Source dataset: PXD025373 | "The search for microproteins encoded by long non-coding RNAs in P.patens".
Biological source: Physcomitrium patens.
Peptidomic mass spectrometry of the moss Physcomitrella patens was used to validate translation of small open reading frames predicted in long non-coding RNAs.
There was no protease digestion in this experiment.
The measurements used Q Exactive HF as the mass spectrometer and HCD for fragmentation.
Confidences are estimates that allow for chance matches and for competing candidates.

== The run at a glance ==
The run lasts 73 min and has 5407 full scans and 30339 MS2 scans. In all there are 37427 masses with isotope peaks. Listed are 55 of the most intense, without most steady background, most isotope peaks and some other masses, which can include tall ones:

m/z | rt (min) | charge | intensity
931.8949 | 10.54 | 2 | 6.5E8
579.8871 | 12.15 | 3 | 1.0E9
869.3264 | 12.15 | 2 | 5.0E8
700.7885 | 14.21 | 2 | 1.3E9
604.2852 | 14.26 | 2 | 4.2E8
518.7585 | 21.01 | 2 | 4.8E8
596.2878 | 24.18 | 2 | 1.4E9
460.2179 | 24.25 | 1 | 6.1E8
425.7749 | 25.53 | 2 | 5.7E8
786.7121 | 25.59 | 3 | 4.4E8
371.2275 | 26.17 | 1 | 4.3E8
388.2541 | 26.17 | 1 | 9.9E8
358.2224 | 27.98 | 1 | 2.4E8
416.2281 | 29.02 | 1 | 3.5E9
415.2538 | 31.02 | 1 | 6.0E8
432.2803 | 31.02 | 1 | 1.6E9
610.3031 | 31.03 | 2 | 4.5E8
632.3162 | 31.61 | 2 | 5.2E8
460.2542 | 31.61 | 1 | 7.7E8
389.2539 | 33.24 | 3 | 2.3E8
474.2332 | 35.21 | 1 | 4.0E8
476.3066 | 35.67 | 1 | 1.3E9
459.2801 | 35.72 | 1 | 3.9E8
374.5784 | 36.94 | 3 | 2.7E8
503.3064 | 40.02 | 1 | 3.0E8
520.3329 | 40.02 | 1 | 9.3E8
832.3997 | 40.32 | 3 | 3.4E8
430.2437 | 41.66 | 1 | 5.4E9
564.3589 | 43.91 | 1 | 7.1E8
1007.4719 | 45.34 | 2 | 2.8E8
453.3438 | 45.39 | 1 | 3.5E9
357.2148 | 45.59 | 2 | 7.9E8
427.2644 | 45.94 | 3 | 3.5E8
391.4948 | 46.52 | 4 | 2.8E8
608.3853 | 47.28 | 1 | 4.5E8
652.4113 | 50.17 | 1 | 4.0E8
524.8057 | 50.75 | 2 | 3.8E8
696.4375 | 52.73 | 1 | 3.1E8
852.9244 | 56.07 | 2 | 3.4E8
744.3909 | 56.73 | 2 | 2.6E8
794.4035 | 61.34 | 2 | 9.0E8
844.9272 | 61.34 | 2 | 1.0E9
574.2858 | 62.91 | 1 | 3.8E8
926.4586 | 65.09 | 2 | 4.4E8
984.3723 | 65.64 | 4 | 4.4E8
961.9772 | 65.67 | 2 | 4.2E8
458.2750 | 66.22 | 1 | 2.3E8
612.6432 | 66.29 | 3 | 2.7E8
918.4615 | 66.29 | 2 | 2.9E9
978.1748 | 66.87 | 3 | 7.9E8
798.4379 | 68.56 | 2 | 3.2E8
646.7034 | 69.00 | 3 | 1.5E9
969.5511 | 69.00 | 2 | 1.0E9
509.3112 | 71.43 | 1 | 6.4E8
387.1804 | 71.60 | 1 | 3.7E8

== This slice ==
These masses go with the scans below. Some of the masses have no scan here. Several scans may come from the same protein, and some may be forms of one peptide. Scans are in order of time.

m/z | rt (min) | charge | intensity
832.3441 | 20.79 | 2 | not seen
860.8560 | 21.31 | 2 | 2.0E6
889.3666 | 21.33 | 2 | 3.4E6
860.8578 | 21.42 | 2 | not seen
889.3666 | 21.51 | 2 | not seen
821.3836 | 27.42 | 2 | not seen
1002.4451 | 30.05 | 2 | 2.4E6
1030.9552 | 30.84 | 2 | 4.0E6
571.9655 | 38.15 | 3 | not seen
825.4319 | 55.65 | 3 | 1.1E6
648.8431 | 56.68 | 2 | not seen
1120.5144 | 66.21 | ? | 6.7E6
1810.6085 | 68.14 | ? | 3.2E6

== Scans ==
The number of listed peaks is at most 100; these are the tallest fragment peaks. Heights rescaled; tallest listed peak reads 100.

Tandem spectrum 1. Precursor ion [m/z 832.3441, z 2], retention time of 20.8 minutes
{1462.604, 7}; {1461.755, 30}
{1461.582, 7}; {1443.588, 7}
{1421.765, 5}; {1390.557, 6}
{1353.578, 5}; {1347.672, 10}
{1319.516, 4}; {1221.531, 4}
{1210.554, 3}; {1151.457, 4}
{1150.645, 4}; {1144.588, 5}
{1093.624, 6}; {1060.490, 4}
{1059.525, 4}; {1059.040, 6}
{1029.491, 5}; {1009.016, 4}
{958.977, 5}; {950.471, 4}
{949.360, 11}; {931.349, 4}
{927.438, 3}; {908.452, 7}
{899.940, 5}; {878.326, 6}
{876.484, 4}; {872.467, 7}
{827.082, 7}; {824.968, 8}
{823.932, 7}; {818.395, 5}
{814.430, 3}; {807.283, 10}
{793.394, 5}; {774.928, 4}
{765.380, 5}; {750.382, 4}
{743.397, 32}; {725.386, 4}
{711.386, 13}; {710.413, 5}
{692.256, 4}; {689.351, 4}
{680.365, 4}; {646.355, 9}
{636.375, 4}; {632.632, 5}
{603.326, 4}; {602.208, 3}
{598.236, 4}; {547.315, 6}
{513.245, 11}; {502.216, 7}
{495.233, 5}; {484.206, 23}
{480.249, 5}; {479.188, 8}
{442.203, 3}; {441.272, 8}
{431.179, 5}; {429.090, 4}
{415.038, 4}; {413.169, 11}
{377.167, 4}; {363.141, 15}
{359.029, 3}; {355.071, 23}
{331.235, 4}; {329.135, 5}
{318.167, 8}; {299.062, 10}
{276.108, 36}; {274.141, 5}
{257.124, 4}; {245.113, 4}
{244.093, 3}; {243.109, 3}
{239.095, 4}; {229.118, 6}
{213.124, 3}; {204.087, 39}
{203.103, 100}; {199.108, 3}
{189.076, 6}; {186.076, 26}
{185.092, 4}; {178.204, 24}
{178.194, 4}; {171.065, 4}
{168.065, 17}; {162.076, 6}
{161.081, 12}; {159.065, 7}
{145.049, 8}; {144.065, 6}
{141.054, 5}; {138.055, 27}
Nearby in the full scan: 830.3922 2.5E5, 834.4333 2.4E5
Assignment: AGGAAGGAPSYGGDDDAAPS
Confidence: good
Explained peaks: y2 (203.103); y3 (274.141); y12 (1151.457); b4 (257.124); b7 (442.203); b8 (513.245); b16 (1319.516); b17 (1390.557); b18 (1461.582); y2-H2O (185.092); y10-H2O (949.360); b8-H2O (495.233); b18-H2O (1443.588)
Further peaks fit a co-eluting peptide: YSKTVTPVYNGQKPKAENENEV, charge 3, m/z 832.42; its peaks: b4 (480.249); b6 (680.365); b8 (876.484); y9 (1029.491)

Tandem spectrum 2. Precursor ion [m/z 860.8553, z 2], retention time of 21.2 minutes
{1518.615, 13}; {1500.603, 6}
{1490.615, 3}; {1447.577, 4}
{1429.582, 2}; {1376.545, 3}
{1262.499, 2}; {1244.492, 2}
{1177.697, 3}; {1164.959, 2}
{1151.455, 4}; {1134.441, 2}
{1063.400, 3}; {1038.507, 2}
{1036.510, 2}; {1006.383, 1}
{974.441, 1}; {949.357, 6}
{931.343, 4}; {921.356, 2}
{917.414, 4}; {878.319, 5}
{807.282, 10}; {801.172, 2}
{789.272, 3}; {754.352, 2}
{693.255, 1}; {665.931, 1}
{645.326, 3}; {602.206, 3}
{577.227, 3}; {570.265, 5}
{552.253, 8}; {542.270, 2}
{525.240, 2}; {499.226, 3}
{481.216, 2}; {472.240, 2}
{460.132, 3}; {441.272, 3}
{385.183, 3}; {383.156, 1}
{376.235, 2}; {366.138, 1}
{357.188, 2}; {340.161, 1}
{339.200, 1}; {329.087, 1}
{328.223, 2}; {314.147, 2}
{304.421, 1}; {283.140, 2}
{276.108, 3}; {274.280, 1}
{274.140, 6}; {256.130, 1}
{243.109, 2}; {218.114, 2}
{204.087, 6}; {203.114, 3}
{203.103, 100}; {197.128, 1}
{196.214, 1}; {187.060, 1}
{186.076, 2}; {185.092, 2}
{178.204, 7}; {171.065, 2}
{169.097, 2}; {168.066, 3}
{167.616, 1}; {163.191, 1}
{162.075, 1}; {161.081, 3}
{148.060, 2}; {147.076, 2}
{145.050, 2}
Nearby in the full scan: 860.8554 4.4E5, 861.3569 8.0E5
Compared with scan 1, this peptide measures about 57.02 Da heavier. Shared peaks include that scan's y2, y3 and y12. Shifted by that mass: that scan's b4 to 314.147 (b5 here), b7 to 499.226 (b8 here), b8 to 570.265 (b9 here), b16 to 1376.545 (b17 here), b17 to 1447.577 (b18 here).
Assignment: GAGGAAGGAPSYGGDDDAAPS
Confidence: firm
Explained peaks: y2 (203.103); y3 (274.140); y12 (1151.455); b4 (243.109); b5 (314.147); b6 (385.183); b8 (499.226); b9 (570.265); b11 (754.352); b12 (917.414); b13 (974.441); b17 (1376.545); b18 (1447.577); b19 (1518.615); y2-H2O (185.092); y3-H2O (256.130); y10-H2O (949.357); b8-H2O (481.216); b9-H2O (552.253); b18-H2O (1429.582); b19-H2O (1500.603); a6 (357.188); a9 (542.270); a19 (1490.615); AP internal (169.097); GGAP internal (283.140); PSYGGD internal (577.227)

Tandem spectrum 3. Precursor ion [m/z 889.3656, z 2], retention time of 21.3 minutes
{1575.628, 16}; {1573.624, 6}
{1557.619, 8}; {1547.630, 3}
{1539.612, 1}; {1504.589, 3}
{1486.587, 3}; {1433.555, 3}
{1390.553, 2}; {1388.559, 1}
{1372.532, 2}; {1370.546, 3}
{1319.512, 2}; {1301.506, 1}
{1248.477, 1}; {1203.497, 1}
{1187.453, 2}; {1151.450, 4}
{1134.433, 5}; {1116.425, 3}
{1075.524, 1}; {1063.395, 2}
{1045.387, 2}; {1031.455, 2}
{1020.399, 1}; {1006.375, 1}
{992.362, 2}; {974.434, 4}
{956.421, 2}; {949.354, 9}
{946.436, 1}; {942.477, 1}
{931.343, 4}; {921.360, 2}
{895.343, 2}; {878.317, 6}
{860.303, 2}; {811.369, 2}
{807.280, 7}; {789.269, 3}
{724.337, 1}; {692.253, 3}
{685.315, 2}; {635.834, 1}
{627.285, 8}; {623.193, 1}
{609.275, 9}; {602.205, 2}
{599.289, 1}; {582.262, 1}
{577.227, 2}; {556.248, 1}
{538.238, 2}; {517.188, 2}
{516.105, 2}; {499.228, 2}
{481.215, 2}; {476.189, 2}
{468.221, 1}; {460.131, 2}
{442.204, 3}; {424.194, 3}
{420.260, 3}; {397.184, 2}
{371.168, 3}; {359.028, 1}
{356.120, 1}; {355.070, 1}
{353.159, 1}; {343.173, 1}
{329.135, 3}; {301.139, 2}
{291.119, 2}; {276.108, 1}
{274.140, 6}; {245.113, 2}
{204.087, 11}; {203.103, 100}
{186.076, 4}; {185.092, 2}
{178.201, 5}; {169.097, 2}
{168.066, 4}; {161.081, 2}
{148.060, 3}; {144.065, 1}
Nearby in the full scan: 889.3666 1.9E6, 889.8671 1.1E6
Compared with scan 2, the neutral mass is about 57.02 Da heavier. The peaks in common include scan 2's y2, y3 and y12. Moved by the same mass: that scan's b5 to 371.168 (b6 here), b6 to 442.204 (b7 here), b8 to 556.248 (b9 here), b9 to 627.285 (b10 here), b11 to 811.369 (b12 here).
Assignment: GGAGGAAGGAPSYGGDDDAAPS
Confidence: firm
Explained peaks: y2 (203.103); y3 (274.140); y12 (1151.450); b6 (371.168); b7 (442.204); b8 (499.228); b9 (556.248); b10 (627.285); b11 (724.337); b12 (811.369); b13 (974.434); b14 (1031.455); b16 (1203.497); b18 (1433.555); b19 (1504.589); b20 (1575.628); y2-H2O (185.092); y10-H2O (949.354); b6-H2O (353.159); b7-H2O (424.194); b8-H2O (481.215); b9-H2O (538.238); b10-H2O (609.275); b13-H2O (956.421); b19-H2O (1486.587); b20-H2O (1557.619); a6 (343.173); a10 (599.289); a13 (946.436); a20 (1547.630); AP internal (169.097); PSYGGD internal (577.227)

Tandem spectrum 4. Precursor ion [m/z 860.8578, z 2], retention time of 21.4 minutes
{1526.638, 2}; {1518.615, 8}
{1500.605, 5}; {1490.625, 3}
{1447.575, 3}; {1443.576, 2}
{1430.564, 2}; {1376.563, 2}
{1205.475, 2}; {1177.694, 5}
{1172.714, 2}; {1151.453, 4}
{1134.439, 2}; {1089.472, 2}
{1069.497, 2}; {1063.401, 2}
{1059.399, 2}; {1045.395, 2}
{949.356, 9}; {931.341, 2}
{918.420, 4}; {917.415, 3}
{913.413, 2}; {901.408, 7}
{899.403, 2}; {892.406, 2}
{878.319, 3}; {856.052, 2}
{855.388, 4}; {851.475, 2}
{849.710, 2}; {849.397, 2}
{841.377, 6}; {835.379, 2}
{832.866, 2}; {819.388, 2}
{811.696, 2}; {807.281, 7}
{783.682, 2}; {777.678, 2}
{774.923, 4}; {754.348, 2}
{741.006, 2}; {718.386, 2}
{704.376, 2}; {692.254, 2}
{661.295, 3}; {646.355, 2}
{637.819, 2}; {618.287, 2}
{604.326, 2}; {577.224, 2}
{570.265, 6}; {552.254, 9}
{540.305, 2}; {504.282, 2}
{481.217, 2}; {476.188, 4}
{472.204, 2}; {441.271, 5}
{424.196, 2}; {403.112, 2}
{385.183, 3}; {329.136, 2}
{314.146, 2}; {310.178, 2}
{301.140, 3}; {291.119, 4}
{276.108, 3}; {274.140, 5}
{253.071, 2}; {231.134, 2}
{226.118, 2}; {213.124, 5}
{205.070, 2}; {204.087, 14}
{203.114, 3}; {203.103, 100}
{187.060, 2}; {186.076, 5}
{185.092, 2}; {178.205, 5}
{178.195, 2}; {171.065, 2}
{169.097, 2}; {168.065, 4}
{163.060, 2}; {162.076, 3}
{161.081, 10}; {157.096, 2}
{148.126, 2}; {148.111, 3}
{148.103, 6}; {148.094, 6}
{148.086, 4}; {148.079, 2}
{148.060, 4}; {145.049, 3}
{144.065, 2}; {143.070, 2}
Same precursor as scan 2 and at about the same time. Shared peaks include scan 2's b9, b11, b12, b18, b19, y2, y3 and y12.
Assignment: GAGGAAGGAPSYGGDDDAAPS
Confidence: good
Explained peaks: y2 (203.103); y3 (274.140); y12 (1151.453); b5 (314.146); b6 (385.183); b9 (570.265); b11 (754.348); b12 (917.415); b18 (1447.575); b19 (1518.615); y2-H2O (185.092); y10-H2O (949.356); b7-H2O (424.196); b8-H2O (481.217); b9-H2O (552.254); b12-H2O (899.403); b19-H2O (1500.605); a19 (1490.625); AP internal (169.097); GAP internal (226.118); GDDD internal (403.112); PSYGGD internal (577.224)

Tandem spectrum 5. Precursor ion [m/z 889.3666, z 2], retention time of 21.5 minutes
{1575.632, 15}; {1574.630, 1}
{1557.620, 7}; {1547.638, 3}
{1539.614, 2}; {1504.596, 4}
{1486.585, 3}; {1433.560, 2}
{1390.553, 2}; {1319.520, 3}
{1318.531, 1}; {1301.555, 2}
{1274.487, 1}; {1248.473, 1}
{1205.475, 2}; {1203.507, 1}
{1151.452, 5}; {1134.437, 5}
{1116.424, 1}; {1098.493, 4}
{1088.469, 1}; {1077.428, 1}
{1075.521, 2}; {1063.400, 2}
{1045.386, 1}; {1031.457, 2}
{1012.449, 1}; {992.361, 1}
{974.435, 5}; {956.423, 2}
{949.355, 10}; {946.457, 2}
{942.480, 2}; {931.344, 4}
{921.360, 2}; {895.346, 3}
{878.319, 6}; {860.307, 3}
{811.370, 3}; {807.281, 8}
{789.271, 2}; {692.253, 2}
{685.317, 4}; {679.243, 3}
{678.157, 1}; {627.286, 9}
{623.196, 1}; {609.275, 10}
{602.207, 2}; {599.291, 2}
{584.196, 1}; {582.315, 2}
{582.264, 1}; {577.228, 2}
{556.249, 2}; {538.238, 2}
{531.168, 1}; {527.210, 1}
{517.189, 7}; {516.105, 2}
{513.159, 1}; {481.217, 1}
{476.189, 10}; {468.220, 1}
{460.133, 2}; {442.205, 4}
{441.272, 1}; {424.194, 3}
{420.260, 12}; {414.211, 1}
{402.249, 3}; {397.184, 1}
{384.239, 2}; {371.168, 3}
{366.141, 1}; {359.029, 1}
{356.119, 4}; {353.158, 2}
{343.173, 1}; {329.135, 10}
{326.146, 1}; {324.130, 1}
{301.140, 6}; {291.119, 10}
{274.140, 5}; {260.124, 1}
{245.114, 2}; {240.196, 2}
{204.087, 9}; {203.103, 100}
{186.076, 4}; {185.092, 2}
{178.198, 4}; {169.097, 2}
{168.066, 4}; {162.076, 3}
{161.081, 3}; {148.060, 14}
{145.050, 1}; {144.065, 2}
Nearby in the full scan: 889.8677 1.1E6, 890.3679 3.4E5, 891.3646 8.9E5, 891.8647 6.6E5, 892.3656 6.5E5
Same precursor as scan 3 and at about the same time. The peaks in common include that scan's b14, b16, b18, b19, b20, y2, y3 and y12.
Assignment: GGAGGAAGGAPSYGGDDDAAPS
Confidence: firm
Explained peaks: y2 (203.103); y3 (274.140); y12 (1151.452); b6 (371.168); b7 (442.205); b9 (556.249); b10 (627.286); b12 (811.370); b13 (974.435); b14 (1031.457); b15 (1088.469); b16 (1203.507); b17 (1318.531); b18 (1433.560); b19 (1504.596); b20 (1575.632); y2-H2O (185.092); y10-H2O (949.355); y19-H2O (1574.630); b6-H2O (353.158); b7-H2O (424.194); b8-H2O (481.217); b9-H2O (538.238); b10-H2O (609.275); b13-H2O (956.423); b19-H2O (1486.585); b20-H2O (1557.620); a6 (343.173); a7 (414.211); a10 (599.291); a20 (1547.638); AP internal (169.097); PSYGGD internal (577.228)

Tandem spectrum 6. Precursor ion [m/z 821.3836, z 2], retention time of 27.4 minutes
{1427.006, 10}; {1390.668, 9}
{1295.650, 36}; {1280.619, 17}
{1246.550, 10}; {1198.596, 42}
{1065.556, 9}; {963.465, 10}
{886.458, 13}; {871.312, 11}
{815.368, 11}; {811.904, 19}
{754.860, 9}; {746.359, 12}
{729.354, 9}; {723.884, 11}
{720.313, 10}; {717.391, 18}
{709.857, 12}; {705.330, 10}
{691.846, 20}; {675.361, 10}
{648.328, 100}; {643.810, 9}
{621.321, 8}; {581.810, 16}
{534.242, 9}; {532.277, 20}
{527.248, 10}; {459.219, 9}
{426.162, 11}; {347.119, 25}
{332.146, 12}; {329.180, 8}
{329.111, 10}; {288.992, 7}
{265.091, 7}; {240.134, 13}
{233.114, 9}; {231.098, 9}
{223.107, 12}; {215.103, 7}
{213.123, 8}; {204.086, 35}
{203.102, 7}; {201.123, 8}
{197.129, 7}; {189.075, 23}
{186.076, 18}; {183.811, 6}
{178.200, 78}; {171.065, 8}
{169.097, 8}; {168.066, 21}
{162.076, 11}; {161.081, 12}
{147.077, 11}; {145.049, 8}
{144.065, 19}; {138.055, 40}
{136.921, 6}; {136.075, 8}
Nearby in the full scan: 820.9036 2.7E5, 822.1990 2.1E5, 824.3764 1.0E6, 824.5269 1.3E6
Assignment: GSDSPPSGAGPKIEEVD
Confidence: good
Explained peaks: y2 (233.114); y8 (886.458); y12 (1198.596); y13 (1295.650); y13²⁺ (648.328); y14²⁺ (691.846); b4 (347.119); b14 (1280.619); b15²⁺ (705.330); b16²⁺ (754.860); y2-H2O (215.103); b4-H2O (329.111); b5-H2O (426.162); b16-NH3²⁺ (746.359)

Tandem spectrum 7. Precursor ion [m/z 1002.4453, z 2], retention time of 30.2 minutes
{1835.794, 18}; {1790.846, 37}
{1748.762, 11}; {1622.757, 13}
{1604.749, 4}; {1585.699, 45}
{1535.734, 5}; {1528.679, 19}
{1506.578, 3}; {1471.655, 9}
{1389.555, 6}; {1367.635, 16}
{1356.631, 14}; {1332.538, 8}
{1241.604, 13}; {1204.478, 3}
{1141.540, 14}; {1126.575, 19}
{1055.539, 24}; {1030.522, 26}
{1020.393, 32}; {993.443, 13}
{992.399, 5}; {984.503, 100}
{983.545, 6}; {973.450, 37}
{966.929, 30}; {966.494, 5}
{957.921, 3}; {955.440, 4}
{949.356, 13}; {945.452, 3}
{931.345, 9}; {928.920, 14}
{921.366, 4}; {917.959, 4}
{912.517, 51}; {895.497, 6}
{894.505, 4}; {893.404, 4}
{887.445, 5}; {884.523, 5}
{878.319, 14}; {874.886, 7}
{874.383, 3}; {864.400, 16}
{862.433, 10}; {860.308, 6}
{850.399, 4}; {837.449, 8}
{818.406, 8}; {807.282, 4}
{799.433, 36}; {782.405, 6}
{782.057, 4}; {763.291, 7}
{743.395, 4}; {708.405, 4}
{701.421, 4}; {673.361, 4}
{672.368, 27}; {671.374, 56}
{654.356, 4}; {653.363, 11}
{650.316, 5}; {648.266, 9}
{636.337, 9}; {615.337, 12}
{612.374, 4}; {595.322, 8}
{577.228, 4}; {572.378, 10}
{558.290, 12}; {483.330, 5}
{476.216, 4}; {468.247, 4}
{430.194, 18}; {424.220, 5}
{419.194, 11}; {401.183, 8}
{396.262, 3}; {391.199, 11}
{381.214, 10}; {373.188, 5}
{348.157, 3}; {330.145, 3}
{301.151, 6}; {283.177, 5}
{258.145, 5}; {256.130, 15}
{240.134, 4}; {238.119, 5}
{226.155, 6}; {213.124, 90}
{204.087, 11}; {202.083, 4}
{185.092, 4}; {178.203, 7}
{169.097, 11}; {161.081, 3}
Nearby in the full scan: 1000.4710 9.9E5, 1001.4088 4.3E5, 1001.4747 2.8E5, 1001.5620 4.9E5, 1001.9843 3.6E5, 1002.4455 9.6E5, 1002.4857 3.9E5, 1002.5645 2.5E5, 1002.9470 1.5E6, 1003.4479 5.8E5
Assignment: APSYGGDDDAAPSGAGPKIEE
Confidence: firm
Explained peaks: y5 (615.337); y7 (743.395); y9 (887.445); y10 (984.503); y11 (1055.539); y12 (1126.575); y13 (1241.604); y14 (1356.631); y15 (1471.655); y16 (1528.679); y17 (1585.699); y18 (1748.762); y18²⁺ (874.886); y19 (1835.794); y20²⁺ (966.929); b2 (169.097); b3 (256.130); b4 (419.194); b5 (476.216); b7 (648.266); b8 (763.291); b9 (878.319); b10 (949.356); b11 (1020.393); b13 (1204.478); b15 (1332.538); b16 (1389.555); b19²⁺ (864.400); b20²⁺ (928.920); y8-H2O (782.405); y10-H2O (966.494); y20-H2O²⁺ (957.921); b3-H2O (238.119); b4-H2O (401.183); b9-H2O (860.308); b10-H2O (931.345); a4 (391.199); a10 (921.366); a11 (992.399); precursor-H2O²⁺ (993.443); PS internal (185.092); PK internal (226.155); AAP internal (240.134); GPK internal (283.177); PSY-H2O internal (330.145); PSY internal (348.157); GPKI internal (396.262); PSYGGD internal (577.228)

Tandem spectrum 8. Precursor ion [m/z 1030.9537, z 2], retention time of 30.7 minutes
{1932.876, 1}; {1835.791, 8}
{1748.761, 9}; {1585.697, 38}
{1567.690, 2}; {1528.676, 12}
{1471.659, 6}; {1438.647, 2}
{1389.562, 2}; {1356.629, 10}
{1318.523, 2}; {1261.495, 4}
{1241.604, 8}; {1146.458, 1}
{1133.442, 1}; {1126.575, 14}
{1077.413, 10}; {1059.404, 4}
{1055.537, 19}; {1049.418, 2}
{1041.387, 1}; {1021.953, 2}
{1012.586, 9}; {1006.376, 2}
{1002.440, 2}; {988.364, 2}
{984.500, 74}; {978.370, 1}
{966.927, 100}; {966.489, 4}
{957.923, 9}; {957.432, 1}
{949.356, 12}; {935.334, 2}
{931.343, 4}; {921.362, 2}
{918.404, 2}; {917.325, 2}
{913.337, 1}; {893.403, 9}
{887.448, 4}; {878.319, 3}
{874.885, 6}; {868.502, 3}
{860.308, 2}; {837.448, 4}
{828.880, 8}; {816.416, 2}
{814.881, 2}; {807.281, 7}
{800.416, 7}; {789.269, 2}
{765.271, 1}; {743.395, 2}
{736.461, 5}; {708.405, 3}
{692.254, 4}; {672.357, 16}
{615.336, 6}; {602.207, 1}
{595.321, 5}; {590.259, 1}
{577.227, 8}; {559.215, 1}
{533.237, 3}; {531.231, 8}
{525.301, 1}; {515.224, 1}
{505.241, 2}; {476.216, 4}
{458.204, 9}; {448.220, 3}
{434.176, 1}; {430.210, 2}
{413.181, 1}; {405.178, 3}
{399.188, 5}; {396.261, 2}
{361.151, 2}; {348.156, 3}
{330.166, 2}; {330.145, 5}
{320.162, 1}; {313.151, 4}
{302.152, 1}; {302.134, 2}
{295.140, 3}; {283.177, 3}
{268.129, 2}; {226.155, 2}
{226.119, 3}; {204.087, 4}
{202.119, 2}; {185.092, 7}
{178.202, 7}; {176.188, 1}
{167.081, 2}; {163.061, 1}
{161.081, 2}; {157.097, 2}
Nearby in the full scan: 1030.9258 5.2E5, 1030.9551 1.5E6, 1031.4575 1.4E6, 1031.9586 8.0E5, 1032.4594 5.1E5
Relative to scan 7, this peptide measures about 57.02 Da heavier. Shared peaks include that scan's y14, y15, y16, y17, y18, y18²⁺, y19 and y20²⁺. Moved by the same mass: scan 7's b2 to 226.119 (b3 here), b3 to 313.151 (b4 here), b4 to 476.216 (b5 here), b5 to 533.237 (b6 here), b9 to 935.334 (b10 here).
Assignment: GAPSYGGDDDAAPSGAGPKIEE
Confidence: firm
Explained peaks: y5 (615.336); y6 (672.357); y7 (743.395); y8 (800.416); y9 (887.448); y10 (984.500); y11 (1055.537); y12 (1126.575); y13 (1241.604); y14 (1356.629); y15 (1471.659); y16 (1528.676); y17 (1585.697); y18 (1748.761); y18²⁺ (874.885); y19 (1835.791); y19²⁺ (918.404); y20²⁺ (966.927); y21²⁺ (1002.440); b3 (226.119); b4 (313.151); b5 (476.216); b6 (533.237); b7 (590.259); b10 (935.334); b11 (1006.376); b12 (1077.413); b14 (1261.495); b15 (1318.523); b16 (1389.562); b21²⁺ (957.432); y10-H2O (966.489); y17-H2O (1567.690); y20-H2O²⁺ (957.923); b4-H2O (295.140); b5-H2O (458.204); b6-H2O (515.224); b10-H2O (917.325); b11-H2O (988.364); b12-H2O (1059.404); a5 (448.220); a6 (505.241); a12 (1049.418); precursor-H2O²⁺ (1021.953); PS-CO internal (157.097); PS-H2O internal (167.081); PS internal (185.092); PK internal (226.155); GPK internal (283.177); PSY-H2O internal (330.145); PSY internal (348.156); GPKI internal (396.261); PSYG internal (405.178); PSYGGD internal (577.227)

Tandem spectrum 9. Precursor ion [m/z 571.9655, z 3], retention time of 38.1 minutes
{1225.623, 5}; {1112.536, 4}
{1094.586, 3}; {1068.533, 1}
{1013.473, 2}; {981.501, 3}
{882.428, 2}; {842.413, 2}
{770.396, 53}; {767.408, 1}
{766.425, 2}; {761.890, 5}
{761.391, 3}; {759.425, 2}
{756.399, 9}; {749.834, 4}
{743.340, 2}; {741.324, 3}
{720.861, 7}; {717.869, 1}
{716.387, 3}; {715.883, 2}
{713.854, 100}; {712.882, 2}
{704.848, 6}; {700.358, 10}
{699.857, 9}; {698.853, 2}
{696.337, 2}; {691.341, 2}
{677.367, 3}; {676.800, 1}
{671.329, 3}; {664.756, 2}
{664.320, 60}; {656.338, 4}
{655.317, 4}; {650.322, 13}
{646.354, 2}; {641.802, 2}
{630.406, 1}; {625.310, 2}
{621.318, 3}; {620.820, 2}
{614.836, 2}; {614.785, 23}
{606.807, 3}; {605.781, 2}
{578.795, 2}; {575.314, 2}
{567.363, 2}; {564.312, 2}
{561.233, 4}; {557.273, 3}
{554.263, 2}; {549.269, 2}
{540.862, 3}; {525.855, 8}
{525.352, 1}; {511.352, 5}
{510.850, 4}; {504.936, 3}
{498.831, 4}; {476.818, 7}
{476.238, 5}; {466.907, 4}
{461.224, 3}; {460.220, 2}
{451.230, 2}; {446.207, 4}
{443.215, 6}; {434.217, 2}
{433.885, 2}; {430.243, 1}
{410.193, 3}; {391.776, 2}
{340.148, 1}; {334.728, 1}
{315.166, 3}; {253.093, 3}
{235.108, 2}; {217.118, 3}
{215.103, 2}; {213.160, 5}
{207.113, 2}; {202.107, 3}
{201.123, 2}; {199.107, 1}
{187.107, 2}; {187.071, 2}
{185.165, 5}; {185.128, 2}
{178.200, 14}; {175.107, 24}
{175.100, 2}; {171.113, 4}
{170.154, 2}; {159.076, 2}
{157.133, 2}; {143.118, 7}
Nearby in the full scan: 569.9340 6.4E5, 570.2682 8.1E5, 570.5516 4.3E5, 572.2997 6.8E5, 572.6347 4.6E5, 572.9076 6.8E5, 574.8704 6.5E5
Assignment: DAKMDKSSIHDVVLVG
Confidence: firm
Explained peaks: y2 (175.107); b2 (187.071); b3 (315.166); b4 (446.207); b5 (561.233); b10²⁺ (557.273); b11²⁺ (614.785); b12²⁺ (664.320); b13²⁺ (713.854); b14²⁺ (770.396); b11-H2O²⁺ (605.781); b12-H2O²⁺ (655.317); b13-H2O²⁺ (704.848); b14-H2O²⁺ (761.391); a2 (159.076); VL-CO internal (185.165); DV-CO internal (187.107); SI internal (201.123); VL internal (213.160); DV internal (215.103); HD internal (253.093); HDVV internal (451.230); b14-H2O²⁺ M+1 (761.890)

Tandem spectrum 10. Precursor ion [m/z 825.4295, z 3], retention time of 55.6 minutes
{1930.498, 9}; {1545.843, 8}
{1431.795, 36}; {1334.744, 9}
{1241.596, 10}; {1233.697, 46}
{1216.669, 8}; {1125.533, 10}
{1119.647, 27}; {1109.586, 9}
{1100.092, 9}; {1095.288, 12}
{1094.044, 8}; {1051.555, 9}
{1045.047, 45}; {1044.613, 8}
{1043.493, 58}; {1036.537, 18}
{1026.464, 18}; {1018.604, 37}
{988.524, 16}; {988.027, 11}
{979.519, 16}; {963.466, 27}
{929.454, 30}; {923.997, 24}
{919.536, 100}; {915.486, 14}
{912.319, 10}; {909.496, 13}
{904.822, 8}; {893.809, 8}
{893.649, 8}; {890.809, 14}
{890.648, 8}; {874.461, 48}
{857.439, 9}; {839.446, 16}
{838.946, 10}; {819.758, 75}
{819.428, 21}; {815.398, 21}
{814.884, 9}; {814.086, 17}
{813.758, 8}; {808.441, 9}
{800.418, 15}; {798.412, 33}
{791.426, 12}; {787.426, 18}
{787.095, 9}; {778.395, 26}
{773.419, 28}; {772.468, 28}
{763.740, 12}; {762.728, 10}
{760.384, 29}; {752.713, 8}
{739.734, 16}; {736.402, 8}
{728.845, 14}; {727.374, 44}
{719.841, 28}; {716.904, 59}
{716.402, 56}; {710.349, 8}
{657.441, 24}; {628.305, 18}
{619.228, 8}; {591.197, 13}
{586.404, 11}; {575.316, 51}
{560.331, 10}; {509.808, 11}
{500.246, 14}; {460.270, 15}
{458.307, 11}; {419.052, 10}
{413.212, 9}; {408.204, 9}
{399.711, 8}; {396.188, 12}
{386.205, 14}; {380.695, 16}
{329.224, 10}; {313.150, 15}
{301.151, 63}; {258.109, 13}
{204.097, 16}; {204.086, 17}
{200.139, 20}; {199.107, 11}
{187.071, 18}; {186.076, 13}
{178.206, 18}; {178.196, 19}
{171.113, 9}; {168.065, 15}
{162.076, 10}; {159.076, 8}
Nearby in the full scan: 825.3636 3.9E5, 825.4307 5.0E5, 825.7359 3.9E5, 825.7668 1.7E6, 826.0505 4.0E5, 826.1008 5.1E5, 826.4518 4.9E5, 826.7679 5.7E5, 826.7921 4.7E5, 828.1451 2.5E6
Assignment: DAAKNQVAMNPTNTVFDAKRLIG
Confidence: firm
Explained peaks: y4 (458.307); y5 (586.404); y6 (657.441); y6²⁺ (329.224); y7 (772.468); y8 (919.536); y8²⁺ (460.270); y9 (1018.604); y9²⁺ (509.808); y10 (1119.647); y10²⁺ (560.331); y11 (1233.697); y12 (1334.744); y13 (1431.795); y13²⁺ (716.402); y14 (1545.843); y14²⁺ (773.419); y15²⁺ (838.946); y16²⁺ (874.461); y17²⁺ (923.997); y18²⁺ (988.027); y19²⁺ (1045.047); y20³⁺ (739.734); y22³⁺ (787.095); b2 (187.071); b3 (258.109); b4 (386.205); b5 (500.246); b6 (628.305); b7 (727.374); b8 (798.412); b8²⁺ (399.711); b9 (929.454); b10 (1043.493); b12 (1241.596); b14²⁺ (728.845); y2-H2O (171.113); y11-NH3 (1216.669); y17-NH3²⁺ (915.486); y18-NH3²⁺ (979.519); y19-NH3²⁺ (1036.537); y20-H2O²⁺ (1100.092); b7-NH3 (710.349); b10-NH3 (1026.464); b14-H2O²⁺ (719.841); a2 (159.076); precursor-H2O³⁺ (819.428); precursor-NH3³⁺ (819.758); PT internal (199.107); AK internal (200.139); NPT internal (313.150); NQVA internal (413.212); y13²⁺ M+1 (716.904); y22³⁺ M+1 (787.426); y15²⁺ M+1 (839.446); y18²⁺ M+1 (988.524)

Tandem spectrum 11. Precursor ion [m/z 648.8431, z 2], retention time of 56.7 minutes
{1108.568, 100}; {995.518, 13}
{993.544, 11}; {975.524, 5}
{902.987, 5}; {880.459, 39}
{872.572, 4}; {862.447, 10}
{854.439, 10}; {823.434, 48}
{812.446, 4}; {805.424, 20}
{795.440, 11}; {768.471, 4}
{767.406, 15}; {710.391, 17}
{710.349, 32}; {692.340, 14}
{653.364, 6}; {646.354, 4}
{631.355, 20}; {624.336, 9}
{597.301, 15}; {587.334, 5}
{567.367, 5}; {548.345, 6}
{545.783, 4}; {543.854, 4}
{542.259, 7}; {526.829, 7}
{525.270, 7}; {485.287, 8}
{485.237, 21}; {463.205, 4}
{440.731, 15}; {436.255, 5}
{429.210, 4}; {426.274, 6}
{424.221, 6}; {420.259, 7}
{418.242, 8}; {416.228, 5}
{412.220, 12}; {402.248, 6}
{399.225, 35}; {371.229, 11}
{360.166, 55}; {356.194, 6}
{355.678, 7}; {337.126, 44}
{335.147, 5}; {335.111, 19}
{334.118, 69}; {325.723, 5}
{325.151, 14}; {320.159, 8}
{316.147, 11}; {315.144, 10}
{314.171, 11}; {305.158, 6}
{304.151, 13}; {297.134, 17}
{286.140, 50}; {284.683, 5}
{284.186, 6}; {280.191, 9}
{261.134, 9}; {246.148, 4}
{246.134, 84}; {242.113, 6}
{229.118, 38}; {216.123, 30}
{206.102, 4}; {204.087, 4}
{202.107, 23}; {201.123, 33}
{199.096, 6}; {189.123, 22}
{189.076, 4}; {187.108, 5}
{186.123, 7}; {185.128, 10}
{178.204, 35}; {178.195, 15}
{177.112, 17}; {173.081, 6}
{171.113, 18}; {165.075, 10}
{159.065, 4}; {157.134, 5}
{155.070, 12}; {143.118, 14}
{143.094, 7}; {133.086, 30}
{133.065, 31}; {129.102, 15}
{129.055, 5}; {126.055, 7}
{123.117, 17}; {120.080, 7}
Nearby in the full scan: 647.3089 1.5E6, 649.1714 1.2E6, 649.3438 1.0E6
Assignment: (ac)-AGKGEGPAIGIDLG
Confidence: firm
Explained peaks: y2 (189.123); y3 (304.151); y9 (812.446); b4 (356.194); b5 (485.237); b6 (542.259); b7²⁺ (320.159); b8 (710.349); b8²⁺ (355.678); b9 (823.434); b9²⁺ (412.220); b10 (880.459); b10²⁺ (440.731); b11 (993.544); b12 (1108.568); y2-H2O (171.113); y3-H2O (286.140); y4-H2O (399.225); b8-H2O (692.340); b9-H2O (805.424); b10-H2O (862.447); b11-H2O (975.524); b12-H2O²⁺ (545.783); a9 (795.440)

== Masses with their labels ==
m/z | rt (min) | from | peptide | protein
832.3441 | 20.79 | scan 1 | AGGAAGGAPSYGGDDDAAPS | Uncharacterized protein (A9TWR9)
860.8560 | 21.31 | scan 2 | GAGGAAGGAPSYGGDDDAAPS | Uncharacterized protein (A9TWR9)
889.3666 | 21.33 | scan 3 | GGAGGAAGGAPSYGGDDDAAPS | Uncharacterized protein (A9TWR9)
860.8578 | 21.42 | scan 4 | GAGGAAGGAPSYGGDDDAAPS | Uncharacterized protein (A9TWR9)
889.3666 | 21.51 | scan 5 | GGAGGAAGGAPSYGGDDDAAPS | Uncharacterized protein (A9TWR9)
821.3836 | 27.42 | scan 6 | GSDSPPSGAGPKIEEVD | a variant or close relative of Uncharacterized protein (A9TWR9)
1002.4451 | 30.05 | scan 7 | APSYGGDDDAAPSGAGPKIEE | Uncharacterized protein (A9TWR9)
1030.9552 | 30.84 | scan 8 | GAPSYGGDDDAAPSGAGPKIEE | Uncharacterized protein (A9TWR9)
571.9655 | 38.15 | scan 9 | DAKMDKSSIHDVVLVG | Uncharacterized protein (A9TWR9)
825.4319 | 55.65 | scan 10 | DAAKNQVAMNPTNTVFDAKRLIG | Uncharacterized protein (A9TWR9)
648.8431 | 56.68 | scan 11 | (ac)-AGKGEGPAIGIDLG | Uncharacterized protein (A9TWR9)
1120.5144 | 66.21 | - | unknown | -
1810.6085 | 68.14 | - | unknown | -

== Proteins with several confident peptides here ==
- Scans 1, 2, 3, 4, 5, 6, 7, 8, 9, 10 and 11: 9 peptides of Uncharacterized protein (LOC112279602, A9TWR9) or of its close relatives.